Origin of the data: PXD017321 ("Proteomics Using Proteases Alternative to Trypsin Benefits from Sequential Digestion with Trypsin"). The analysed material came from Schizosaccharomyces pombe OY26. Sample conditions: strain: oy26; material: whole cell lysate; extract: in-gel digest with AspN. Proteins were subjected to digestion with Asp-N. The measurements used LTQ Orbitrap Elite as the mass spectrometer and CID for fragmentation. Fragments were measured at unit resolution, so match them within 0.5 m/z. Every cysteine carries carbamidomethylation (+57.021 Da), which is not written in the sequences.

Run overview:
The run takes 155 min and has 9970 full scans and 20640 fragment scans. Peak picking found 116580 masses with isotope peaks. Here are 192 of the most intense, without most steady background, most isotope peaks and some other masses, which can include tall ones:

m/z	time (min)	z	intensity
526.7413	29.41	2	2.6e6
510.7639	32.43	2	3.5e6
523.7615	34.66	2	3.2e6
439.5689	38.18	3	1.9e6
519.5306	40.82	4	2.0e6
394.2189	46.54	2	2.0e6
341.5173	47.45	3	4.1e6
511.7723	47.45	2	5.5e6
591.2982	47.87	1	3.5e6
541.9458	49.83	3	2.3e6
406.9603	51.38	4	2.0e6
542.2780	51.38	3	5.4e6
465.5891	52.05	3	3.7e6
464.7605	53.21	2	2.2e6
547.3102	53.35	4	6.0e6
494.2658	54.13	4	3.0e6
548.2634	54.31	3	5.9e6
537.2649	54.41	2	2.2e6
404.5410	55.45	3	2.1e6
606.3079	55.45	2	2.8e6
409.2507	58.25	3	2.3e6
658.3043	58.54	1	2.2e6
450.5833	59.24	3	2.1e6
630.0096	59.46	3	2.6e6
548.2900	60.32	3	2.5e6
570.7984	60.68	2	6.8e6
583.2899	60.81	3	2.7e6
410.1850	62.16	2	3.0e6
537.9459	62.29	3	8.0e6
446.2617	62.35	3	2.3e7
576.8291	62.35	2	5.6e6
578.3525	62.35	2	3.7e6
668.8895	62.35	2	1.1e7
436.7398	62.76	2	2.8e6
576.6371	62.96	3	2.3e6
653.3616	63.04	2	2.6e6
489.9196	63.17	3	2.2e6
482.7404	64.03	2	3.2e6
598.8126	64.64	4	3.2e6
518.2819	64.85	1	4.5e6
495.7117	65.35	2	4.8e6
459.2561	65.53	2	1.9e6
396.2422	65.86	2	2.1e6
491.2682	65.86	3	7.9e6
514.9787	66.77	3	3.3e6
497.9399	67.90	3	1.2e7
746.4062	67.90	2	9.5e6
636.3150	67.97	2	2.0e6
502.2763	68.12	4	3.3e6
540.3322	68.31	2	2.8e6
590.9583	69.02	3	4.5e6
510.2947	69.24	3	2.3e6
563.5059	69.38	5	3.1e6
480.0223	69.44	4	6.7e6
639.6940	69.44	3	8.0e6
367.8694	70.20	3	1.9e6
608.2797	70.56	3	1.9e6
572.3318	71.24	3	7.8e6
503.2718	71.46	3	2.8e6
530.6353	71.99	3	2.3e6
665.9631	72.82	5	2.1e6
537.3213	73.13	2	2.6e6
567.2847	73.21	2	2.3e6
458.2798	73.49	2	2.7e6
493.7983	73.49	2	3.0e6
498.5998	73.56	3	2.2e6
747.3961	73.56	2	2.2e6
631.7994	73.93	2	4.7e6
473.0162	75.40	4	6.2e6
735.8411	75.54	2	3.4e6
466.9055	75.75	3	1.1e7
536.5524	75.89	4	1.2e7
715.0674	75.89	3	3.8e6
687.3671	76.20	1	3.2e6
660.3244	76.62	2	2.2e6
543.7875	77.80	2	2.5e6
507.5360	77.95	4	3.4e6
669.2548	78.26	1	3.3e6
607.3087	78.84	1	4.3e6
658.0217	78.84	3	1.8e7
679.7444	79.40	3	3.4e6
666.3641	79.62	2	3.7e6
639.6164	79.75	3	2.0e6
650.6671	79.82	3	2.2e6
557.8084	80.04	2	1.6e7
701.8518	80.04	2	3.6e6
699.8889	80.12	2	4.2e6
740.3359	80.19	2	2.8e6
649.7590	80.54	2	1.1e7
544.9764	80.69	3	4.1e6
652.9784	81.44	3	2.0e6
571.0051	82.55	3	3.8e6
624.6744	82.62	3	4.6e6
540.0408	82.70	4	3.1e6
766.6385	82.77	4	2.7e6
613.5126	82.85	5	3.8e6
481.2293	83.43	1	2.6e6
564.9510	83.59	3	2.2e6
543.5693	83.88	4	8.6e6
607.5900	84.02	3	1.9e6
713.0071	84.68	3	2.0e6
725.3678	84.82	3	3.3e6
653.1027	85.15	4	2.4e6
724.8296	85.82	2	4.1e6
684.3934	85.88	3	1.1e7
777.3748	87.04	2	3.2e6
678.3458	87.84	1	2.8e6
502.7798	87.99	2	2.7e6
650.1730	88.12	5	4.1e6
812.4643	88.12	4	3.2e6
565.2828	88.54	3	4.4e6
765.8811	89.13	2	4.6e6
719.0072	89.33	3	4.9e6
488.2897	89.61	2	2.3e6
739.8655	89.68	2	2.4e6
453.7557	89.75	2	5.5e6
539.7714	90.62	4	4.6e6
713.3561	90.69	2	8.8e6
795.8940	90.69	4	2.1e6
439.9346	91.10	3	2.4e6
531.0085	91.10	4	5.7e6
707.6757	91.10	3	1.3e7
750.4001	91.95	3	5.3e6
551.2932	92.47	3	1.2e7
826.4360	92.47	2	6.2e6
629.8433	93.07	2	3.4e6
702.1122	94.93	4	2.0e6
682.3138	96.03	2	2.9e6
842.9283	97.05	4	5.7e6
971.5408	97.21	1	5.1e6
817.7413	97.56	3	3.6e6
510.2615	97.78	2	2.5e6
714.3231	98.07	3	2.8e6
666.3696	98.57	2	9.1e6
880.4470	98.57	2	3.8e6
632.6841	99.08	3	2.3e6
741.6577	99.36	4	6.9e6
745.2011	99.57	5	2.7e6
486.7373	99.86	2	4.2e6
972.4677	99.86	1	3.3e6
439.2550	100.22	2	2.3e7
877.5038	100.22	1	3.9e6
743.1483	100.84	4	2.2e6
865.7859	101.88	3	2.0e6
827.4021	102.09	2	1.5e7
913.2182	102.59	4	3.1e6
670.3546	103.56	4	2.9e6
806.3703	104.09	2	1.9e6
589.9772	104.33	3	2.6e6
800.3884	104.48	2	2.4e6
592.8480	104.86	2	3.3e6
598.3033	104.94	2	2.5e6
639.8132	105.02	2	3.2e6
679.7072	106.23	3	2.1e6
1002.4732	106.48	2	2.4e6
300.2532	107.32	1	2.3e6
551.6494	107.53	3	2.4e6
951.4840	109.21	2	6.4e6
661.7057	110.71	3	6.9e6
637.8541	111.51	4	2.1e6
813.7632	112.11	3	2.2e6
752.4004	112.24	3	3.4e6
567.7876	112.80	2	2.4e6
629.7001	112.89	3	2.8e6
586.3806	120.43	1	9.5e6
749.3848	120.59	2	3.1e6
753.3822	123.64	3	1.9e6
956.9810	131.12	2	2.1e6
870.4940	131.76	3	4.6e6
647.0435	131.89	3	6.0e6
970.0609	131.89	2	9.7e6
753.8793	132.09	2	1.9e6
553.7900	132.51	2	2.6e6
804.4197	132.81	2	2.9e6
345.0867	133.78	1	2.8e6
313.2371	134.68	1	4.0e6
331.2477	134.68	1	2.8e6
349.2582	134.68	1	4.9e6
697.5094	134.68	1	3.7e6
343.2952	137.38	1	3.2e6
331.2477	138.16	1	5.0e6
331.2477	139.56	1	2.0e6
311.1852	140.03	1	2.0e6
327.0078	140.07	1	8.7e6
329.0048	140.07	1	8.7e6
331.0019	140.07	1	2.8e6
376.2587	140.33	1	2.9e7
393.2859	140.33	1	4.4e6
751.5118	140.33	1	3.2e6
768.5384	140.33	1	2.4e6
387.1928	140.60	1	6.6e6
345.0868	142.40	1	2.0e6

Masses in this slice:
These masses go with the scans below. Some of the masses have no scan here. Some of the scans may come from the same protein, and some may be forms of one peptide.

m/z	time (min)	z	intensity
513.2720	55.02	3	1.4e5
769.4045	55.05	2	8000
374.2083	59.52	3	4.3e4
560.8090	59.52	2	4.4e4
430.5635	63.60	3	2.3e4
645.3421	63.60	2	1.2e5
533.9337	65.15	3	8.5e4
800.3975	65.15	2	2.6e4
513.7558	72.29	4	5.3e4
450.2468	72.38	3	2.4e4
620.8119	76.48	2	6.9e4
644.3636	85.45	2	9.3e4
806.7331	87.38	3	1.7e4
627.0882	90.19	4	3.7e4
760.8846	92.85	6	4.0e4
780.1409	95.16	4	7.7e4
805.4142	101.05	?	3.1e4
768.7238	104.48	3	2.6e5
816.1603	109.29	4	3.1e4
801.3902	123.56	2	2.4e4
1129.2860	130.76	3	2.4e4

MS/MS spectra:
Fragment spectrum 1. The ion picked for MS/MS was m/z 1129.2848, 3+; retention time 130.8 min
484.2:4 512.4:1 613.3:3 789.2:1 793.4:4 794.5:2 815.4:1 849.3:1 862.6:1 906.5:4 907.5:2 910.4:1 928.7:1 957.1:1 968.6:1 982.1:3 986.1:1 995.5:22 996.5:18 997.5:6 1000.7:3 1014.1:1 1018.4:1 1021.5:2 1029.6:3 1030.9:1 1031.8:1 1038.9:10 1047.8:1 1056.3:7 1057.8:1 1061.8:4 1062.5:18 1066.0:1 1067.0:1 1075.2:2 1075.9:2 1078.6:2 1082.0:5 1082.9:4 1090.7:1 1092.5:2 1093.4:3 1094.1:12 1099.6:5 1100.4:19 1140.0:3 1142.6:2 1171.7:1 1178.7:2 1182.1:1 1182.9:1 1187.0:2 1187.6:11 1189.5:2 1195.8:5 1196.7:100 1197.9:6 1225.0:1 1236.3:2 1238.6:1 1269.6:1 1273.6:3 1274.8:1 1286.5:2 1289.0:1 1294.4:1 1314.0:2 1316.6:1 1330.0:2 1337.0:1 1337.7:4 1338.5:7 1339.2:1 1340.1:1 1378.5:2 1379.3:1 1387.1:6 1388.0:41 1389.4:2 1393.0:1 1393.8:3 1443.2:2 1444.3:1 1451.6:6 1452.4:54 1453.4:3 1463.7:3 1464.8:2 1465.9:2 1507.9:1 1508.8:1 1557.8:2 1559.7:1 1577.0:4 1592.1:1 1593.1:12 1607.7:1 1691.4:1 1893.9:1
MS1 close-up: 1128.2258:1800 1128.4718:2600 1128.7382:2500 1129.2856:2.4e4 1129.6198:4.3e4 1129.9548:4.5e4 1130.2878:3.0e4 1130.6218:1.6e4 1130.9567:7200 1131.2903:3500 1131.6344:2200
Leading candidate: DISPAAFILKSGSPSLQIHSVEIPWVEPLALA
Confidence: 90%
Could also be: nothing close
Protein: Putative aminodeoxychorismate synthase (SPBP8B7.29, O94277)
Identified fragments:
| m/z | ion |
|---|---|
| 995.5 | y_9+ |
| 1094.1 | y_20++ |
| 1187.6 | b_23-H2O++ or b_23-NH3++ |
| 1387.1 | b_26++ |
| 1337.7 | b_25++ |
| 613.3 | y_6+ |
| 982.1 | b_19++ |
| 1075.2 | b_21++ |

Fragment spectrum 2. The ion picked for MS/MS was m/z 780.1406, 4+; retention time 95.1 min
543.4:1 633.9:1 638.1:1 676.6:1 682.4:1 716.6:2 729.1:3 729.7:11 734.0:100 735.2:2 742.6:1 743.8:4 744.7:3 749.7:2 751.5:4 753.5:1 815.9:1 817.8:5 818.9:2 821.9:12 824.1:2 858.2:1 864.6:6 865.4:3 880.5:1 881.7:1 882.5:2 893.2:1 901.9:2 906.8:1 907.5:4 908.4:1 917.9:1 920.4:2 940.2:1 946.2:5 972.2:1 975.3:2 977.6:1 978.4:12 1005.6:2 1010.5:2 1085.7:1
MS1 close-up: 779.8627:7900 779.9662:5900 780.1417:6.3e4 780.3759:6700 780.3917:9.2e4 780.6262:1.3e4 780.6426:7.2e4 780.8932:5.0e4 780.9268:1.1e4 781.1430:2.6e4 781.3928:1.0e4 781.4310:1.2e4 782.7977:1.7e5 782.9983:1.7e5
Leading candidate: DAPDQESVEKAGQEFGYPFVLKSKTLAY
Confidence: 99%
Could also be: nothing close
Protein: Phosphoribosylaminoimidazole carboxylase (ade6, P15567)
Identified fragments:
| m/z | ion |
|---|---|
| 734.0 | b_14-H2O++ |
| 821.9 | y_22+++ |
| 864.6 | y_23+++ |
| 946.2 | y_16++ |
| 817.8 | y_14++ |
| 716.6 | y_19+++ |

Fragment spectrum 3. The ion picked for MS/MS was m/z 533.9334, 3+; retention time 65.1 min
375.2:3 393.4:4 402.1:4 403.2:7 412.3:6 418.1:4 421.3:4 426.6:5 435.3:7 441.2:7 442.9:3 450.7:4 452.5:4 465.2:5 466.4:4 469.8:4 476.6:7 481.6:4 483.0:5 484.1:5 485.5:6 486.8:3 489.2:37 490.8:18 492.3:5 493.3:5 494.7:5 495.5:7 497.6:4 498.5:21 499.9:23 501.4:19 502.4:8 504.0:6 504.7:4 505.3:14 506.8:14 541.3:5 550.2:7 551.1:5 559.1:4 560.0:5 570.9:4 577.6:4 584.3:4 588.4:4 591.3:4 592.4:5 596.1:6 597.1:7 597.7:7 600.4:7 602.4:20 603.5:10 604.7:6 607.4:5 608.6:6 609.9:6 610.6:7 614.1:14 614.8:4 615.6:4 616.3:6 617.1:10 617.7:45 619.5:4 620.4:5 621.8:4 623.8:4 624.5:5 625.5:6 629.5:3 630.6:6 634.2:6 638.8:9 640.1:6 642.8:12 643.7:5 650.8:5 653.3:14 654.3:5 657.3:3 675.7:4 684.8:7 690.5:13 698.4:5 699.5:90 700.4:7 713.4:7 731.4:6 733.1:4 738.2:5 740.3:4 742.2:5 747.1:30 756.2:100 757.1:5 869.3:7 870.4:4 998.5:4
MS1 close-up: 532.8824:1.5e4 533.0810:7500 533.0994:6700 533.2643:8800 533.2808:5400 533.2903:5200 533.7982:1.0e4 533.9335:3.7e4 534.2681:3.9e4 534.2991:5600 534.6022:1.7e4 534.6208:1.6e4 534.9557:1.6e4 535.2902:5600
Leading candidate: DASHLESEETGKLIA
Confidence: 99%
Could also be: nothing close
Protein: Probable phosphatase C1687.21 (SPAC1687.21, O94461)
Identified fragments:
| m/z | ion |
|---|---|
| 756.2 | b_14++ |
| 699.5 | b_13++ |
| 747.1 | b_14-H2O++ |
| 499.9 | b_9++ |
| 602.4 | y_6+ |
| 501.4 | y_5+ |
| 490.8 | b_9-H2O++ |
| 653.3 | b_6+ |
| 690.5 | b_13-H2O++ |
| 642.8 | b_12++ |
| 603.5 | y_6+ isotope |
| 502.4 | y_5+ isotope |
| 869.3 | b_8+ |
| 731.4 | y_7+ |
| 654.3 | b_6+ isotope |
| 870.4 | b_8+ isotope |
| 740.3 | b_7+ |
| 998.5 | b_9+ |

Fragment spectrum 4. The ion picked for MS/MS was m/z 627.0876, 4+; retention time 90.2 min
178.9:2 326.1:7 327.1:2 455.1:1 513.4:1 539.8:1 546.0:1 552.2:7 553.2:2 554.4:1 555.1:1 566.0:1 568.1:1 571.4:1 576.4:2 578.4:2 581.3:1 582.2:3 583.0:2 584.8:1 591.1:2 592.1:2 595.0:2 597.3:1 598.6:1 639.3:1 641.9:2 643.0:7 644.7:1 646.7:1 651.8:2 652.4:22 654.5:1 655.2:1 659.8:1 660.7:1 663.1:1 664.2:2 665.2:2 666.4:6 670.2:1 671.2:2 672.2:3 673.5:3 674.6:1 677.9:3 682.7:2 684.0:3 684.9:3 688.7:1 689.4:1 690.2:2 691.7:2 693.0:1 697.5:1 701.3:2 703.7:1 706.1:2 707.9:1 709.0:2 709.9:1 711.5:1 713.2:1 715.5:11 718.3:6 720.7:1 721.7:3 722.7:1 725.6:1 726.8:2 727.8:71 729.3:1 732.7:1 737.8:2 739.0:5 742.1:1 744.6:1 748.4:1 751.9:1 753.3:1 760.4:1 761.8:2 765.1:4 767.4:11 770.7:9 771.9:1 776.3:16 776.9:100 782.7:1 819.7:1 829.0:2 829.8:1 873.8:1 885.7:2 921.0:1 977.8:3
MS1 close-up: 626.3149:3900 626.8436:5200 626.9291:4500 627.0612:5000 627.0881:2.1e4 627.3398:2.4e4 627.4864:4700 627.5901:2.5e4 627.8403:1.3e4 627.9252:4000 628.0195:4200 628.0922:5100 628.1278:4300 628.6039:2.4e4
Leading candidate: DKYLQKQHLQVFKIALPEFC
Confidence: 99%
Could also be: nothing close
Protein: Phosphoribosylaminoimidazole carboxylase (ade6, P15567)
Identified fragments:
| m/z | ion |
|---|---|
| 776.9 | b_19+++ |
| 727.8 | b_18+++ |
| 652.4 | b_16+++ |
| 776.3 | b_6+ |
| 552.2 | y_4+ |
| 326.1 | y_2+ |
| 718.3 | y_6-H2O+ |
| 765.1 | b_12++ |
| 977.8 | b_16++ |
| 553.2 | y_4+ isotope |
| 665.2 | y_5+ |

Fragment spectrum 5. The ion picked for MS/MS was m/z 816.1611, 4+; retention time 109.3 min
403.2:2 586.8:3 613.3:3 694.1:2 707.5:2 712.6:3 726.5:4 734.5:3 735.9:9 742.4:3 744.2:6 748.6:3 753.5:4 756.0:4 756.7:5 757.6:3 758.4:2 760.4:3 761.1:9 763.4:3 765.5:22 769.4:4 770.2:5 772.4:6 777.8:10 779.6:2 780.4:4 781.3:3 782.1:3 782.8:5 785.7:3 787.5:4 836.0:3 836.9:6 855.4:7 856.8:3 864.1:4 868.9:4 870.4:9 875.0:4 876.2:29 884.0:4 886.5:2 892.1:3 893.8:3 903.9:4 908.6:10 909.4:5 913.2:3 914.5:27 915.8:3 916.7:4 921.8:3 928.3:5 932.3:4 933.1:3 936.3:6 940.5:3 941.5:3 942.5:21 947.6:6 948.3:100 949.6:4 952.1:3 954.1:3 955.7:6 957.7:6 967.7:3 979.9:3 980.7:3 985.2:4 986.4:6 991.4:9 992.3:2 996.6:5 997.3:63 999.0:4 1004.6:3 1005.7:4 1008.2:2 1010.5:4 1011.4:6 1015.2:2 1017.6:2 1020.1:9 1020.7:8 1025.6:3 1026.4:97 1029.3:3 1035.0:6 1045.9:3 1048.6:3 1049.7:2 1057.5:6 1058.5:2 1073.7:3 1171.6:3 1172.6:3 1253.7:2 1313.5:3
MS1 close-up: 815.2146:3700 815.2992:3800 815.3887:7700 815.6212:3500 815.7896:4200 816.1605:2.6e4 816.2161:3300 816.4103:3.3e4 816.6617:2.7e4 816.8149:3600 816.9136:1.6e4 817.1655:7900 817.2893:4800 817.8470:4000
Leading candidate: DASFTDPDAIVELSKKCTLLTTEIEHINT
Confidence: 99%
Could also be: nothing close
Protein: Phosphoribosylaminoimidazole carboxylase (ade6, P15567)
Identified fragments:
| m/z | ion |
|---|---|
| 997.3 | y_26+++ |
| 876.2 | y_23+++ |
| 914.5 | y_24+++ |
| 1020.1 | y_27-H2O+++ |
| 735.9 | b_20+++ |
| 855.4 | y_7+ |
| 1057.5 | y_9+ |
| 613.3 | y_5+ |
| 1058.5 | y_9+ isotope |

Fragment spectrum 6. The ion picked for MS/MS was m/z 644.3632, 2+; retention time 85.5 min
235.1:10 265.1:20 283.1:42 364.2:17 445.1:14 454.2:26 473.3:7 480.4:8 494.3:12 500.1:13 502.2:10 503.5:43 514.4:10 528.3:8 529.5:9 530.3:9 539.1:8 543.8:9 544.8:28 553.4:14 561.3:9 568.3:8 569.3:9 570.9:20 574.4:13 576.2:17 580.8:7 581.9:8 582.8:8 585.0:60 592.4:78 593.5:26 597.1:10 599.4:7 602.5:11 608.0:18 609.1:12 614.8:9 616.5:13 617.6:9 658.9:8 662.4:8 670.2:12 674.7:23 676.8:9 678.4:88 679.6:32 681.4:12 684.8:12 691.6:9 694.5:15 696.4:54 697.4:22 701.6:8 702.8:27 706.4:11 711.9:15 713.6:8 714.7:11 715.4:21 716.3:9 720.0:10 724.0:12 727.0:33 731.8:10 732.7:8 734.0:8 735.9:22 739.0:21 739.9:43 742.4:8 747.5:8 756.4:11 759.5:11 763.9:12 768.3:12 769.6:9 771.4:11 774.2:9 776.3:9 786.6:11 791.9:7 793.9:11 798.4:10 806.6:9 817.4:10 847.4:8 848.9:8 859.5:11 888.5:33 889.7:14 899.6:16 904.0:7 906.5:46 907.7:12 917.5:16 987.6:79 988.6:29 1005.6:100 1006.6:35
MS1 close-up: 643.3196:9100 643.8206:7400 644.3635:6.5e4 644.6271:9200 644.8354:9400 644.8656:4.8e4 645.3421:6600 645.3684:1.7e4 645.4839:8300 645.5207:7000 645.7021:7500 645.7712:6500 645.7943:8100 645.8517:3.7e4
Leading candidate: ELKPEVPIVYT
Confidence: 99%
Could also be: nothing close
Protein: Probable phosphatase C1687.21 (SPAC1687.21, O94461)
Identified fragments:
| m/z | ion |
|---|---|
| 1005.6 | b_9+ |
| 987.6 | b_9-H2O+ |
| 592.4 | y_5+ |
| 585.0 | b_10++ |
| 696.4 | b_6+ |
| 906.5 | b_8+ |
| 503.5 | b_9++ |
| 283.1 | y_2+ |
| 1006.6 | b_9+ isotope |
| 593.5 | y_5+ isotope |
| 697.4 | b_6+ isotope |
| 364.2 | y_3-H2O+ |
| 899.6 | y_8-H2O+ |
| 917.5 | y_8+ |
| 907.7 | b_8+ isotope |

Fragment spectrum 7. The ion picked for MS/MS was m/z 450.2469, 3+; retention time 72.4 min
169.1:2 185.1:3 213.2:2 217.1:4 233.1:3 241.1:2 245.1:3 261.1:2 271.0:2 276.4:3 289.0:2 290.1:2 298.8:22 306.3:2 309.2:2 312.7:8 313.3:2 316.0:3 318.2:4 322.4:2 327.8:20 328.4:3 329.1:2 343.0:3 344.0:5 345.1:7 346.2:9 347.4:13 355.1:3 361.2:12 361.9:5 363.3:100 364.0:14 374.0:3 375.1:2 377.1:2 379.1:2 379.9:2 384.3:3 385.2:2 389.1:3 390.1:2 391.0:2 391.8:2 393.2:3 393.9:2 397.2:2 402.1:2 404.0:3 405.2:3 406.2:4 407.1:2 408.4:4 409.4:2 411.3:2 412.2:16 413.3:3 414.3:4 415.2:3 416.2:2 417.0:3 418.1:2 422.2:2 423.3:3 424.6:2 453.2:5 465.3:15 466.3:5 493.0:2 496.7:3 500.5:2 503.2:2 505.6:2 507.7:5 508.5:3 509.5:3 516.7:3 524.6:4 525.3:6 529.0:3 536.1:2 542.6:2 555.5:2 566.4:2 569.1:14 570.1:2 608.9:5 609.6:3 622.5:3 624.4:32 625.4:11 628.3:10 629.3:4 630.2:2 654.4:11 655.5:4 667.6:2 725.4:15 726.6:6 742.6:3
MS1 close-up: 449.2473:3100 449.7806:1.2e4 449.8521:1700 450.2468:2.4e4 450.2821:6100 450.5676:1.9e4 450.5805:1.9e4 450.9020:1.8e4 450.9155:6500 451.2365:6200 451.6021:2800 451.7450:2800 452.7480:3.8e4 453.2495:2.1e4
Leading candidate: DPAKLVPYFKNG
Confidence: 99%
Could also be: nothing close
Protein: Acetyl-CoA hydrolase (ach1, Q9UUJ9)
Identified fragments:
| m/z | ion |
|---|---|
| 363.3 | y_6++ |
| 624.4 | b_6+ |
| 412.2 | b_4+ |
| 465.3 | y_4+ |
| 725.4 | y_6+ |
| 569.1 | y_10++ |
| 361.2 | b_7++ |
| 625.4 | b_6+ isotope |
| 628.3 | y_5+ |
| 525.3 | b_5+ |
| 726.6 | y_6+ isotope |
| 466.3 | y_4+ isotope |
| 629.3 | y_5+ isotope |
| 318.2 | y_3+ |
| 185.1 | a_2+ |
| 413.3 | b_4+ isotope |

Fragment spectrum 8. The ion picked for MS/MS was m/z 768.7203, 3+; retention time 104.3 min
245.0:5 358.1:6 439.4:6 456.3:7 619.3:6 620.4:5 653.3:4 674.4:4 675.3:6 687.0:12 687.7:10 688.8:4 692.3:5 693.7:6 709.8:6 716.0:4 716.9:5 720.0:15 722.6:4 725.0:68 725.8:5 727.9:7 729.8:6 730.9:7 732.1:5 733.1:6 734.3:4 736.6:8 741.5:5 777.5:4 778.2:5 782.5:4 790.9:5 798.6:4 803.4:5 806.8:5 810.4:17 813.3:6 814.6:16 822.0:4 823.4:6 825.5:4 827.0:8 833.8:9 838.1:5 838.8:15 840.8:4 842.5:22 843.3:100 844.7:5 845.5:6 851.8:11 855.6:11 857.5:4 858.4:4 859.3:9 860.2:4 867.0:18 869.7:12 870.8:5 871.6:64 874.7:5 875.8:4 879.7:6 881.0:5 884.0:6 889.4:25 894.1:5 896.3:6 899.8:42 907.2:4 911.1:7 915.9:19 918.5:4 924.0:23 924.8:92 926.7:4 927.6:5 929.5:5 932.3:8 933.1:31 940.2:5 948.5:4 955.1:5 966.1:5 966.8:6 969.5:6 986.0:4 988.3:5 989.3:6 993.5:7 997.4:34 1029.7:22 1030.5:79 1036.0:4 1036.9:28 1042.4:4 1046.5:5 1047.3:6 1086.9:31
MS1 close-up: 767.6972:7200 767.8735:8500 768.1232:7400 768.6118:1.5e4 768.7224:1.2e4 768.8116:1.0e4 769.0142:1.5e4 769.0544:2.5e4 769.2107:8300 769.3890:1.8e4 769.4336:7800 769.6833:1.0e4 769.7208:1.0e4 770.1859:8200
Leading candidate: DPVESPVVGIIMGSDSDLSKMK
Confidence: 90%
Could also be: nothing close
Protein: Phosphoribosylaminoimidazole carboxylase (ade6, P15567)
Identified fragments:
| m/z | ion |
|---|---|
| 997.4 | y_19++ |
| 889.4 | y_17++ |
| 924.0 | y_18-NH3++ or y_18-H2O++ |
| 932.3 | y_18++ |
| 823.4 | b_8+ |

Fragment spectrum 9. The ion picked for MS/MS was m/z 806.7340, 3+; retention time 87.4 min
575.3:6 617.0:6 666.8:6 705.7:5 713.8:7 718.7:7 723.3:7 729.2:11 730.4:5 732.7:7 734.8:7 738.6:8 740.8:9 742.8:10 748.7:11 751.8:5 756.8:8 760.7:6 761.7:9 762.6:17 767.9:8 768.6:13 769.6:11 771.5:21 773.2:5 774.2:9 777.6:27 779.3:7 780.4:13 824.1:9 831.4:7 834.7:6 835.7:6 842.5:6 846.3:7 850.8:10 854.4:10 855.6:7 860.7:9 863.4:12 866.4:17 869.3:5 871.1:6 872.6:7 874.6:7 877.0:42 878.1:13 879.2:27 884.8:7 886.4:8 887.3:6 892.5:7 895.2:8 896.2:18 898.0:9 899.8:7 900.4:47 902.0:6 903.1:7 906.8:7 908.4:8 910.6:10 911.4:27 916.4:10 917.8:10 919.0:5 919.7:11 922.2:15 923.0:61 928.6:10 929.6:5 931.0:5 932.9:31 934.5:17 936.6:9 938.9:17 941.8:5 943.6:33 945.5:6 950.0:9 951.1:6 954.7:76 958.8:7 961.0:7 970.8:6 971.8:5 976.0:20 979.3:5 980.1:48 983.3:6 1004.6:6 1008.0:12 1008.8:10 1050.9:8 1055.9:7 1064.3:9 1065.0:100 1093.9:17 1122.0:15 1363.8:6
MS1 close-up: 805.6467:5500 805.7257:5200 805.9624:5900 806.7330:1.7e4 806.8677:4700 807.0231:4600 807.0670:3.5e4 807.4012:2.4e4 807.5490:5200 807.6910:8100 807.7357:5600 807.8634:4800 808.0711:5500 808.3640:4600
Leading candidate: DIYAHANSTNVLGSRMLNGLGGSA
Confidence: 85%
Could also be: nothing close
Protein: Acetyl-CoA hydrolase (ach1, Q9UUJ9)
Identified fragments:
| m/z | ion |
|---|---|
| 1122.0 | b_22++ |
| 1008.0 | b_19++ |
| 854.4 | b_8-H2O+ |
| 774.2 | y_16++ |
| 874.6 | y_18++ |
| 617.0 | y_13++ |
| 575.3 | y_7+ |

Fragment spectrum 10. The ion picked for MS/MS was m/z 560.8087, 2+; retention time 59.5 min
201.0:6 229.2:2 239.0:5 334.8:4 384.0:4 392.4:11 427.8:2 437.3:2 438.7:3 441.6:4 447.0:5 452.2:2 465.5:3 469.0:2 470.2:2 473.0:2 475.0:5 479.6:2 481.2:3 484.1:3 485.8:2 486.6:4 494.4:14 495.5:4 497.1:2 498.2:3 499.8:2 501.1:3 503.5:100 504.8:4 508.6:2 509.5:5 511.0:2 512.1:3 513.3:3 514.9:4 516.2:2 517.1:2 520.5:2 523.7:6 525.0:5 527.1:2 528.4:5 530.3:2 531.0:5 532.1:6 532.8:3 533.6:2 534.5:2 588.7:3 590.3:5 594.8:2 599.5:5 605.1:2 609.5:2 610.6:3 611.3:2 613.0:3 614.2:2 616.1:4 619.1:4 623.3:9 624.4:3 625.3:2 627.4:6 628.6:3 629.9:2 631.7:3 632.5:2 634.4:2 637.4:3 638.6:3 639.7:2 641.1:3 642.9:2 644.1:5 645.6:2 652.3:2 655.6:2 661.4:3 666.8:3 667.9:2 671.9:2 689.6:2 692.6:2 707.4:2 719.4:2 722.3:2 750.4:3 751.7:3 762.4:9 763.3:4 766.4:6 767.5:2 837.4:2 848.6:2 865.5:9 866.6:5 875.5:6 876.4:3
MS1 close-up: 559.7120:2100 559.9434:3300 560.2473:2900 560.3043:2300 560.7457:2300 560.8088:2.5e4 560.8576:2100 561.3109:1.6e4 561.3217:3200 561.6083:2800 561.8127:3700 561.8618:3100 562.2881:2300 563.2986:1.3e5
Leading candidate: DLIRERVYG
Confidence: 95%
Could also be: nothing close
Protein: Probable phosphatase C1687.21 (SPAC1687.21, O94461)
Identified fragments:
| m/z | ion |
|---|---|
| 503.5 | y_8++ |
| 494.4 | y_4+ |
| 392.4 | b_6++ |
| 865.5 | b_7-NH3+ |
| 623.3 | y_5+ |
| 762.4 | y_6-NH3+ |
| 627.4 | b_5+ |
| 766.4 | b_6-NH3+ |
| 866.6 | b_7-NH3+ isotope |
| 495.5 | y_4+ isotope |
| 763.3 | y_6-NH3+ isotope |
| 624.4 | y_5+ isotope |
| 767.5 | b_6-NH3+ isotope |

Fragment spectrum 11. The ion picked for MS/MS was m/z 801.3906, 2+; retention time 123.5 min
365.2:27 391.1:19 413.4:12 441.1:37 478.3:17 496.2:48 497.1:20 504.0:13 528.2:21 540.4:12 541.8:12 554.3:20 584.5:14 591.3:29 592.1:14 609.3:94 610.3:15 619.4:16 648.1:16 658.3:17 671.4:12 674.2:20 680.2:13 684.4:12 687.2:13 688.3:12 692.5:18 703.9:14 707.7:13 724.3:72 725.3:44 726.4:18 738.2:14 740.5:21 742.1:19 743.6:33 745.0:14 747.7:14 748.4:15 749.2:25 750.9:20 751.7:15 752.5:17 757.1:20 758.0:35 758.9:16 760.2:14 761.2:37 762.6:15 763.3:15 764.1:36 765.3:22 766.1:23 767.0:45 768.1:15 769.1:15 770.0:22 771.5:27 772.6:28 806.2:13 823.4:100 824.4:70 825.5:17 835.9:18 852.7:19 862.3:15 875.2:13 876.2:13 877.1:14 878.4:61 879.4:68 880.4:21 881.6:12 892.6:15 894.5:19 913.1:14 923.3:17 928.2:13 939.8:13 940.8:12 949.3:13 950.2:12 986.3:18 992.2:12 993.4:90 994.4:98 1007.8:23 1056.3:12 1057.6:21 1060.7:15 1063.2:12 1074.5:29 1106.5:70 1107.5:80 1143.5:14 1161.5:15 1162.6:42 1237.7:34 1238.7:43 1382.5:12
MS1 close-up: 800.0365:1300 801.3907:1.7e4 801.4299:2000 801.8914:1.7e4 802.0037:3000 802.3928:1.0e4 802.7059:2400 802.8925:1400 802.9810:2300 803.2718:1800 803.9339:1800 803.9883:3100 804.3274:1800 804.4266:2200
Leading candidate: DPVESPVVGIIMGSDS
Confidence: 99%
Could also be: nothing close
Protein: Phosphoribosylaminoimidazole carboxylase (ade6, P15567)
Identified fragments:
| m/z | ion |
|---|---|
| 823.4 | b_8+ |
| 609.3 | y_6+ |
| 993.4 | b_10+ |
| 724.3 | b_7+ |
| 1106.5 | b_11+ |
| 878.4 | y_9+ |
| 496.2 | y_5+ |
| 725.3 | b_7+ isotope |
| 441.1 | b_4+ |
| 1237.7 | b_12+ |
| 1074.5 | y_11+ |
| 528.2 | b_5+ |
| 497.1 | y_5+ isotope |
| 1161.5 | y_12+ |
| 610.3 | y_6+ isotope |
| 1143.5 | y_12-H2O+ |

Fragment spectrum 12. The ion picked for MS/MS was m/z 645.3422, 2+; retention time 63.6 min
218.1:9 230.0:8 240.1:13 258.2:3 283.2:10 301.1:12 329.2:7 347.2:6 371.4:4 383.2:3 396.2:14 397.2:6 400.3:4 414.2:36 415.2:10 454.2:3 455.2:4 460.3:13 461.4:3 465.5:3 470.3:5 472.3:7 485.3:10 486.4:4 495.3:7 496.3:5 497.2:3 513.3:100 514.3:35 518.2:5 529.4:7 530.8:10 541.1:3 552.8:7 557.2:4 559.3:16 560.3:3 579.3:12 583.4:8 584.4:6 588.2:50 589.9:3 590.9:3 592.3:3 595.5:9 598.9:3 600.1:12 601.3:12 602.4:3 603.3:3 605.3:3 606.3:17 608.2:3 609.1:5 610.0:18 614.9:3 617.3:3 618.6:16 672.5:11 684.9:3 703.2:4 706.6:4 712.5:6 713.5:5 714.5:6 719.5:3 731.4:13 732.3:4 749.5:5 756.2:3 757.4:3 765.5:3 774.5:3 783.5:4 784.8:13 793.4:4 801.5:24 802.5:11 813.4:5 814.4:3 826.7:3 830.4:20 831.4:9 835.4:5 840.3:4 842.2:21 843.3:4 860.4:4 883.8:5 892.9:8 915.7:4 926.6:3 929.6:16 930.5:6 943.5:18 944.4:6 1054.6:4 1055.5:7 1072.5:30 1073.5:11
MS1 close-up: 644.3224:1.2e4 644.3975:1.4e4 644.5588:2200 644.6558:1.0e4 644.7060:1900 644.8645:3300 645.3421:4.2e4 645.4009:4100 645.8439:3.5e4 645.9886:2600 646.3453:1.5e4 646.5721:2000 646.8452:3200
Leading candidate: DNMKEIVLEKA
Confidence: 99%
Could also be: nothing close
Protein: Phosphoribosylaminoimidazole carboxylase (ade6, P15567)
Identified fragments:
| m/z | ion |
|---|---|
| 588.2 | y_10++ |
| 1072.5 | b_9+ |
| 801.5 | y_7+ |
| 830.4 | b_7+ |
| 943.5 | b_8+ |
| 929.6 | y_8+ |
| 559.3 | y_5+ |
| 460.3 | y_4+ |
| 731.4 | b_6+ |
| 601.3 | b_5-NH3+ or b_10++ |
| 672.5 | y_6+ |
| 802.5 | y_7+ isotope |
| 1073.5 | b_9+ isotope |
| 530.8 | y_9++ |
| 218.1 | y_2+ |
| 831.4 | b_7+ isotope |
| 230.0 | b_2+ |
| 329.2 | y_3-H2O+ |
| 472.3 | b_4-NH3+ |
| 1055.5 | b_9-NH3+ |
| 930.5 | y_8+ isotope |
| 347.2 | y_3+ |
| 944.4 | b_8+ isotope |
| 813.4 | b_7-NH3+ |
| 1054.6 | b_9-H2O+ |
| 783.5 | y_7-H2O+ |
| 732.3 | b_6+ isotope |
| 461.4 | y_4+ isotope |
| 926.6 | b_8-NH3+ |
| 560.3 | y_5+ isotope |
| 814.4 | b_7-NH3+ isotope |

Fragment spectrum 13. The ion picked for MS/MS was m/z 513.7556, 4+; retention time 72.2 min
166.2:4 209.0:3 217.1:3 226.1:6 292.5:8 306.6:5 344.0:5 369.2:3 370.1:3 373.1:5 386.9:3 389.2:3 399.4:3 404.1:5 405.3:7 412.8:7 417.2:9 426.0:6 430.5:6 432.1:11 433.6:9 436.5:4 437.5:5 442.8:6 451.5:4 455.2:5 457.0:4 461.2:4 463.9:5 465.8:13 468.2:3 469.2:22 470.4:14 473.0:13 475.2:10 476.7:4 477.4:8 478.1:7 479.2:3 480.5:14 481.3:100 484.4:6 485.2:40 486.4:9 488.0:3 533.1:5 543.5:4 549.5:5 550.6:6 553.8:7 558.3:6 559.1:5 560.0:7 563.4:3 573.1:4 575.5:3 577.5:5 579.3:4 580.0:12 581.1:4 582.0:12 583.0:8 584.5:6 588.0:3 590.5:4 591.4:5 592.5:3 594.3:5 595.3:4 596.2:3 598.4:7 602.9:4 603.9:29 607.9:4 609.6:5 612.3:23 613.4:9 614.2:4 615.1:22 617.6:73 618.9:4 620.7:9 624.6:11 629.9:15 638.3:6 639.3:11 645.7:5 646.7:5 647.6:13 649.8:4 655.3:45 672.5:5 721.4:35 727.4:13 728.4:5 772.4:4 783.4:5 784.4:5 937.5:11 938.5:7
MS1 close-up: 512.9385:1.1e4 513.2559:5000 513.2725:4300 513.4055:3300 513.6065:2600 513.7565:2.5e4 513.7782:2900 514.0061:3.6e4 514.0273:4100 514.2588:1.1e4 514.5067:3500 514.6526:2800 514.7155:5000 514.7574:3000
Leading candidate: DKCAHPDYKPLLREYF
Confidence: 99%
Could also be: nothing close
Protein: Acetyl-CoA hydrolase (ach1, Q9UUJ9)
Identified fragments:
| m/z | ion |
|---|---|
| 481.3 | y_11+++ |
| 485.2 | b_8-H2O++ |
| 721.4 | y_11++ |
| 603.9 | y_14+++ |
| 612.3 | b_5+ |
| 615.1 | y_9++ |
| 629.9 | b_15+++ |
| 480.5 | b_12+++ |
| 727.4 | y_5+ |
| 937.5 | y_7+ |
| 475.2 | b_4+ |
| 613.4 | b_5+ isotope |
| 938.5 | y_7+ isotope |
| 404.1 | b_3+ |
| 728.4 | y_5+ isotope |
| 166.2 | y_1+ |

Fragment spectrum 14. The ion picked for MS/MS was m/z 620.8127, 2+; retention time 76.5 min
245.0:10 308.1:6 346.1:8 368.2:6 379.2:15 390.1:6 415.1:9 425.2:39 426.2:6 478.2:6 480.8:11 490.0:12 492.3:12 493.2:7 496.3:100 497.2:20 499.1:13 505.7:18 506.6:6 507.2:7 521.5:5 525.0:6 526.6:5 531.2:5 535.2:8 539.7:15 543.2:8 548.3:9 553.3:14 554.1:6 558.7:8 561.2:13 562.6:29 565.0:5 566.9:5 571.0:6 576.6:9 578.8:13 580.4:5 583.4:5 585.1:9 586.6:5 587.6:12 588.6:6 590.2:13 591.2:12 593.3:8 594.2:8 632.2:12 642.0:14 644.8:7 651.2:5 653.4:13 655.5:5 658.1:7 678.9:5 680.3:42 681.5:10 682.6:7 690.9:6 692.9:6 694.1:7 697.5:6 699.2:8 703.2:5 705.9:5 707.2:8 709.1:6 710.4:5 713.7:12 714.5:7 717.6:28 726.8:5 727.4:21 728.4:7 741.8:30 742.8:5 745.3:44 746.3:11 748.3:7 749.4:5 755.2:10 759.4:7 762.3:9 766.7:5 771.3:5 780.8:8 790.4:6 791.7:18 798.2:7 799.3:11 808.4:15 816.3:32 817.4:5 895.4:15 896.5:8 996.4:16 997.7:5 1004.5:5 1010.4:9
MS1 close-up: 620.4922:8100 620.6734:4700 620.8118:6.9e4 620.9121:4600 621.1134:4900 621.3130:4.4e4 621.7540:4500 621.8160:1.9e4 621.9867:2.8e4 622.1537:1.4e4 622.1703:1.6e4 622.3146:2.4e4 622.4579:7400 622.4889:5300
Leading candidate: DETSQAIAGHLV
Confidence: 99%
Could also be: nothing close
Protein: Acetyl-CoA hydrolase (ach1, Q9UUJ9)
Identified fragments:
| m/z | ion |
|---|---|
| 496.3 | y_5+ |
| 745.3 | b_7+ |
| 680.3 | y_7+ |
| 425.2 | y_4+ |
| 816.3 | b_8+ |
| 497.2 | y_5+ isotope |
| 996.4 | y_10+ |
| 808.4 | y_8+ |
| 895.4 | y_9+ |
| 561.2 | b_5+ |
| 632.2 | b_6+ |
| 799.3 | b_8-NH3+ |
| 746.3 | b_7+ isotope |
| 681.5 | y_7+ isotope |
| 245.0 | b_2+ |
| 1010.4 | b_10+ |
| 415.1 | b_4-H2O+ |
| 346.1 | b_3+ |
| 896.5 | y_9+ isotope |
| 543.2 | b_5-H2O+ |
| 790.4 | y_8-H2O+ |
| 426.2 | y_4+ isotope |
| 368.2 | y_3+ |
| 817.4 | b_8+ isotope |

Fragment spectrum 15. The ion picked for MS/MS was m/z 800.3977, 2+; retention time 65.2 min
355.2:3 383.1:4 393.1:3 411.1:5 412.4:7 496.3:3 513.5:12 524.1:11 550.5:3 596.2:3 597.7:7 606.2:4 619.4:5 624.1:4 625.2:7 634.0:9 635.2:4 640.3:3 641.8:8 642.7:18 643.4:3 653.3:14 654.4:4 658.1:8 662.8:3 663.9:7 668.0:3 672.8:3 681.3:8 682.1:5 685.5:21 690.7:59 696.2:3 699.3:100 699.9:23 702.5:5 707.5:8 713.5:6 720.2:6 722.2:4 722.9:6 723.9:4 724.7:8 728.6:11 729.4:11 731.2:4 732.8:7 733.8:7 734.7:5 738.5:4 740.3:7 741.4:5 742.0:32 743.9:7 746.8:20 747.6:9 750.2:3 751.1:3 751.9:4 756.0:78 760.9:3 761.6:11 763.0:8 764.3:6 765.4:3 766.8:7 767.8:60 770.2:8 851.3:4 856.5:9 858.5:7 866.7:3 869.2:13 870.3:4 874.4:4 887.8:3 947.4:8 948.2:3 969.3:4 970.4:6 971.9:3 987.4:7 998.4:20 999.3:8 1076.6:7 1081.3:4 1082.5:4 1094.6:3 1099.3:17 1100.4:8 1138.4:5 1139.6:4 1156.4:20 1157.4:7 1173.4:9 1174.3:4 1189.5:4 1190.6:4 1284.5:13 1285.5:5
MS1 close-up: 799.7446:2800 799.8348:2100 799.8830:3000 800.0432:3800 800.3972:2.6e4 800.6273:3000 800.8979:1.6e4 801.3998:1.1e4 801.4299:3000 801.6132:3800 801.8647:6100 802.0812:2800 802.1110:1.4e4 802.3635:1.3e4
The same neutral mass as scan 3, in a different charge state and at about the same time. Shared peaks include scan 3's b_6+, b_7+, b_8+, b_9+, b_12++, b_13++ and b_14++.
Leading candidate: DASHLESEETGKLIA
Confidence: 99%
Could also be: nothing close
Protein: Probable phosphatase C1687.21 (SPAC1687.21, O94461)
Identified fragments:
| m/z | ion |
|---|---|
| 699.3 | b_13++ |
| 756.0 | b_14++ |
| 1156.4 | b_11+ |
| 998.4 | b_9+ |
| 642.7 | b_12++ |
| 1099.3 | b_10+ |
| 653.3 | b_6+ |
| 1284.5 | b_12+ |
| 869.2 | b_8+ |
| 524.1 | b_5+ |
| 1100.4 | b_10+ isotope |
| 999.3 | b_9+ isotope |
| 947.4 | y_9+ |
| 1157.4 | b_11+ isotope |
| 625.2 | a_6+ |
| 740.3 | b_7+ |
| 970.4 | a_9+ |
| 411.1 | b_4+ |
| 1285.5 | b_12+ isotope |
| 1138.4 | b_11-H2O+ |
| 383.1 | a_4+ |
| 870.3 | b_8+ isotope |
| 851.3 | b_8-H2O+ |
| 1081.3 | b_10-H2O+ |
| 654.4 | b_6+ isotope |
| 722.2 | b_7-H2O+ |
| 393.1 | b_4-H2O+ |
| 948.2 | y_9+ isotope |

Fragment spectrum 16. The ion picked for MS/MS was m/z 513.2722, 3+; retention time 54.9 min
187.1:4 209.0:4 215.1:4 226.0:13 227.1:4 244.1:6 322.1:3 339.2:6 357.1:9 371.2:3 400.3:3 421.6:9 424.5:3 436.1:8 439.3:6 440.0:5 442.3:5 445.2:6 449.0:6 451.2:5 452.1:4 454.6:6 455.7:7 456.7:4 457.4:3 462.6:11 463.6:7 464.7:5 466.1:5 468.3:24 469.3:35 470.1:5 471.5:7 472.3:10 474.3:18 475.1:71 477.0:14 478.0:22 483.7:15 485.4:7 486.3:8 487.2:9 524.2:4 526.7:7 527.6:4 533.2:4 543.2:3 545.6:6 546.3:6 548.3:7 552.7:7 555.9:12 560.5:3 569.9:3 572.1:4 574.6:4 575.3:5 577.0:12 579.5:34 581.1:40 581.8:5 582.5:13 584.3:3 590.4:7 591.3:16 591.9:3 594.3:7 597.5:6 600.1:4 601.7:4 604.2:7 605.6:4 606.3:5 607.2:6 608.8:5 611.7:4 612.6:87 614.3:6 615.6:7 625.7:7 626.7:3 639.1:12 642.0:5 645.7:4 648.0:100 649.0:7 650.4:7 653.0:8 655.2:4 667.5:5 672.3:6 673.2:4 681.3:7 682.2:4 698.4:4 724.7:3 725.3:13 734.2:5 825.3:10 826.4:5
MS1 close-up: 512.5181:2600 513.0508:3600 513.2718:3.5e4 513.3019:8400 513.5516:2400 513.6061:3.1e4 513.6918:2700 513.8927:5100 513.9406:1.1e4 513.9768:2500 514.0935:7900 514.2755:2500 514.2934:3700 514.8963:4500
Leading candidate: DKLEKVGWKNYSA
Confidence: 99%
Could also be: nothing close
Protein: Phosphoribosylaminoimidazole carboxylase (ade6, P15567)
Identified fragments:
| m/z | ion |
|---|---|
| 648.0 | y_11++ |
| 475.1 | y_12+++ |
| 468.3 | b_4-H2O+ |
| 483.7 | b_12+++ |
| 582.5 | y_5+ or y_10-H2O++ |
| 226.0 | b_2-H2O+ |
| 725.3 | b_12++ |
| 462.6 | y_8++ |
| 825.3 | y_7+ |
| 357.1 | b_3+ or b_6++ |
| 486.3 | b_4+ |
| 436.1 | y_4-H2O+ |
| 614.3 | b_5+ |
| 244.1 | b_2+ |
| 826.4 | y_7+ isotope |

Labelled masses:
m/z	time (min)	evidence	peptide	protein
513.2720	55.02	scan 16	DKLEKVGWKNYSA	ade6
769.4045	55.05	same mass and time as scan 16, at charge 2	DKLEKVGWKNYSA	ade6
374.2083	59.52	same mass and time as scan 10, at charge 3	DLIRERVYG	SPAC1687.21
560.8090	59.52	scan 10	DLIRERVYG	SPAC1687.21
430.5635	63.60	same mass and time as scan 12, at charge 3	DNMKEIVLEKA	ade6
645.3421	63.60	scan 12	DNMKEIVLEKA	ade6
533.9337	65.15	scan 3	DASHLESEETGKLIA	SPAC1687.21
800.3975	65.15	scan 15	DASHLESEETGKLIA	SPAC1687.21
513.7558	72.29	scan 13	DKCAHPDYKPLLREYF	ach1
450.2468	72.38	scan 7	DPAKLVPYFKNG	ach1
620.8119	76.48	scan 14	DETSQAIAGHLV	ach1
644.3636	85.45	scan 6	ELKPEVPIVYT	SPAC1687.21
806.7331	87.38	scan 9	DIYAHANSTNVLGSRMLNGLGGSA	ach1
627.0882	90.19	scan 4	DKYLQKQHLQVFKIALPEFC	ade6
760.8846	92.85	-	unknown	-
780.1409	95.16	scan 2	DAPDQESVEKAGQEFGYPFVLKSKTLAY	ade6
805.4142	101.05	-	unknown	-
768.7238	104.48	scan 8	DPVESPVVGIIMGSDSDLSKMK	ade6
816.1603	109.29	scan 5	DASFTDPDAIVELSKKCTLLTTEIEHINT	ade6
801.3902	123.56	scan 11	DPVESPVVGIIMGSDS	ade6
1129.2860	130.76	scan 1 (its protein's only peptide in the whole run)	DISPAAFILKSGSPSLQIHSVEIPWVEPLALA	SPBP8B7.29 (rests on one peptide)

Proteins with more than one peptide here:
- Scans 2, 4, 5, 8, 11, 12 and 16: 7 peptides of Phosphoribosylaminoimidazole carboxylase (ade6, P15567). These scans cover residues 51-79, 103-150, 381-402 and 529-552 of its 552 residues.
- Scans 3, 6, 10 and 15: 3 peptides of Probable phosphatase C1687.21 (SPAC1687.21, O94461). These scans cover residues 67-86 and 195-209 of its 209 residues.
- Scans 7, 9, 13 and 14: 4 peptides of Acetyl-CoA hydrolase (ach1, Q9UUJ9). These scans cover residues 21-32, 243-254, 374-397 and 466-481 of its 521 residues.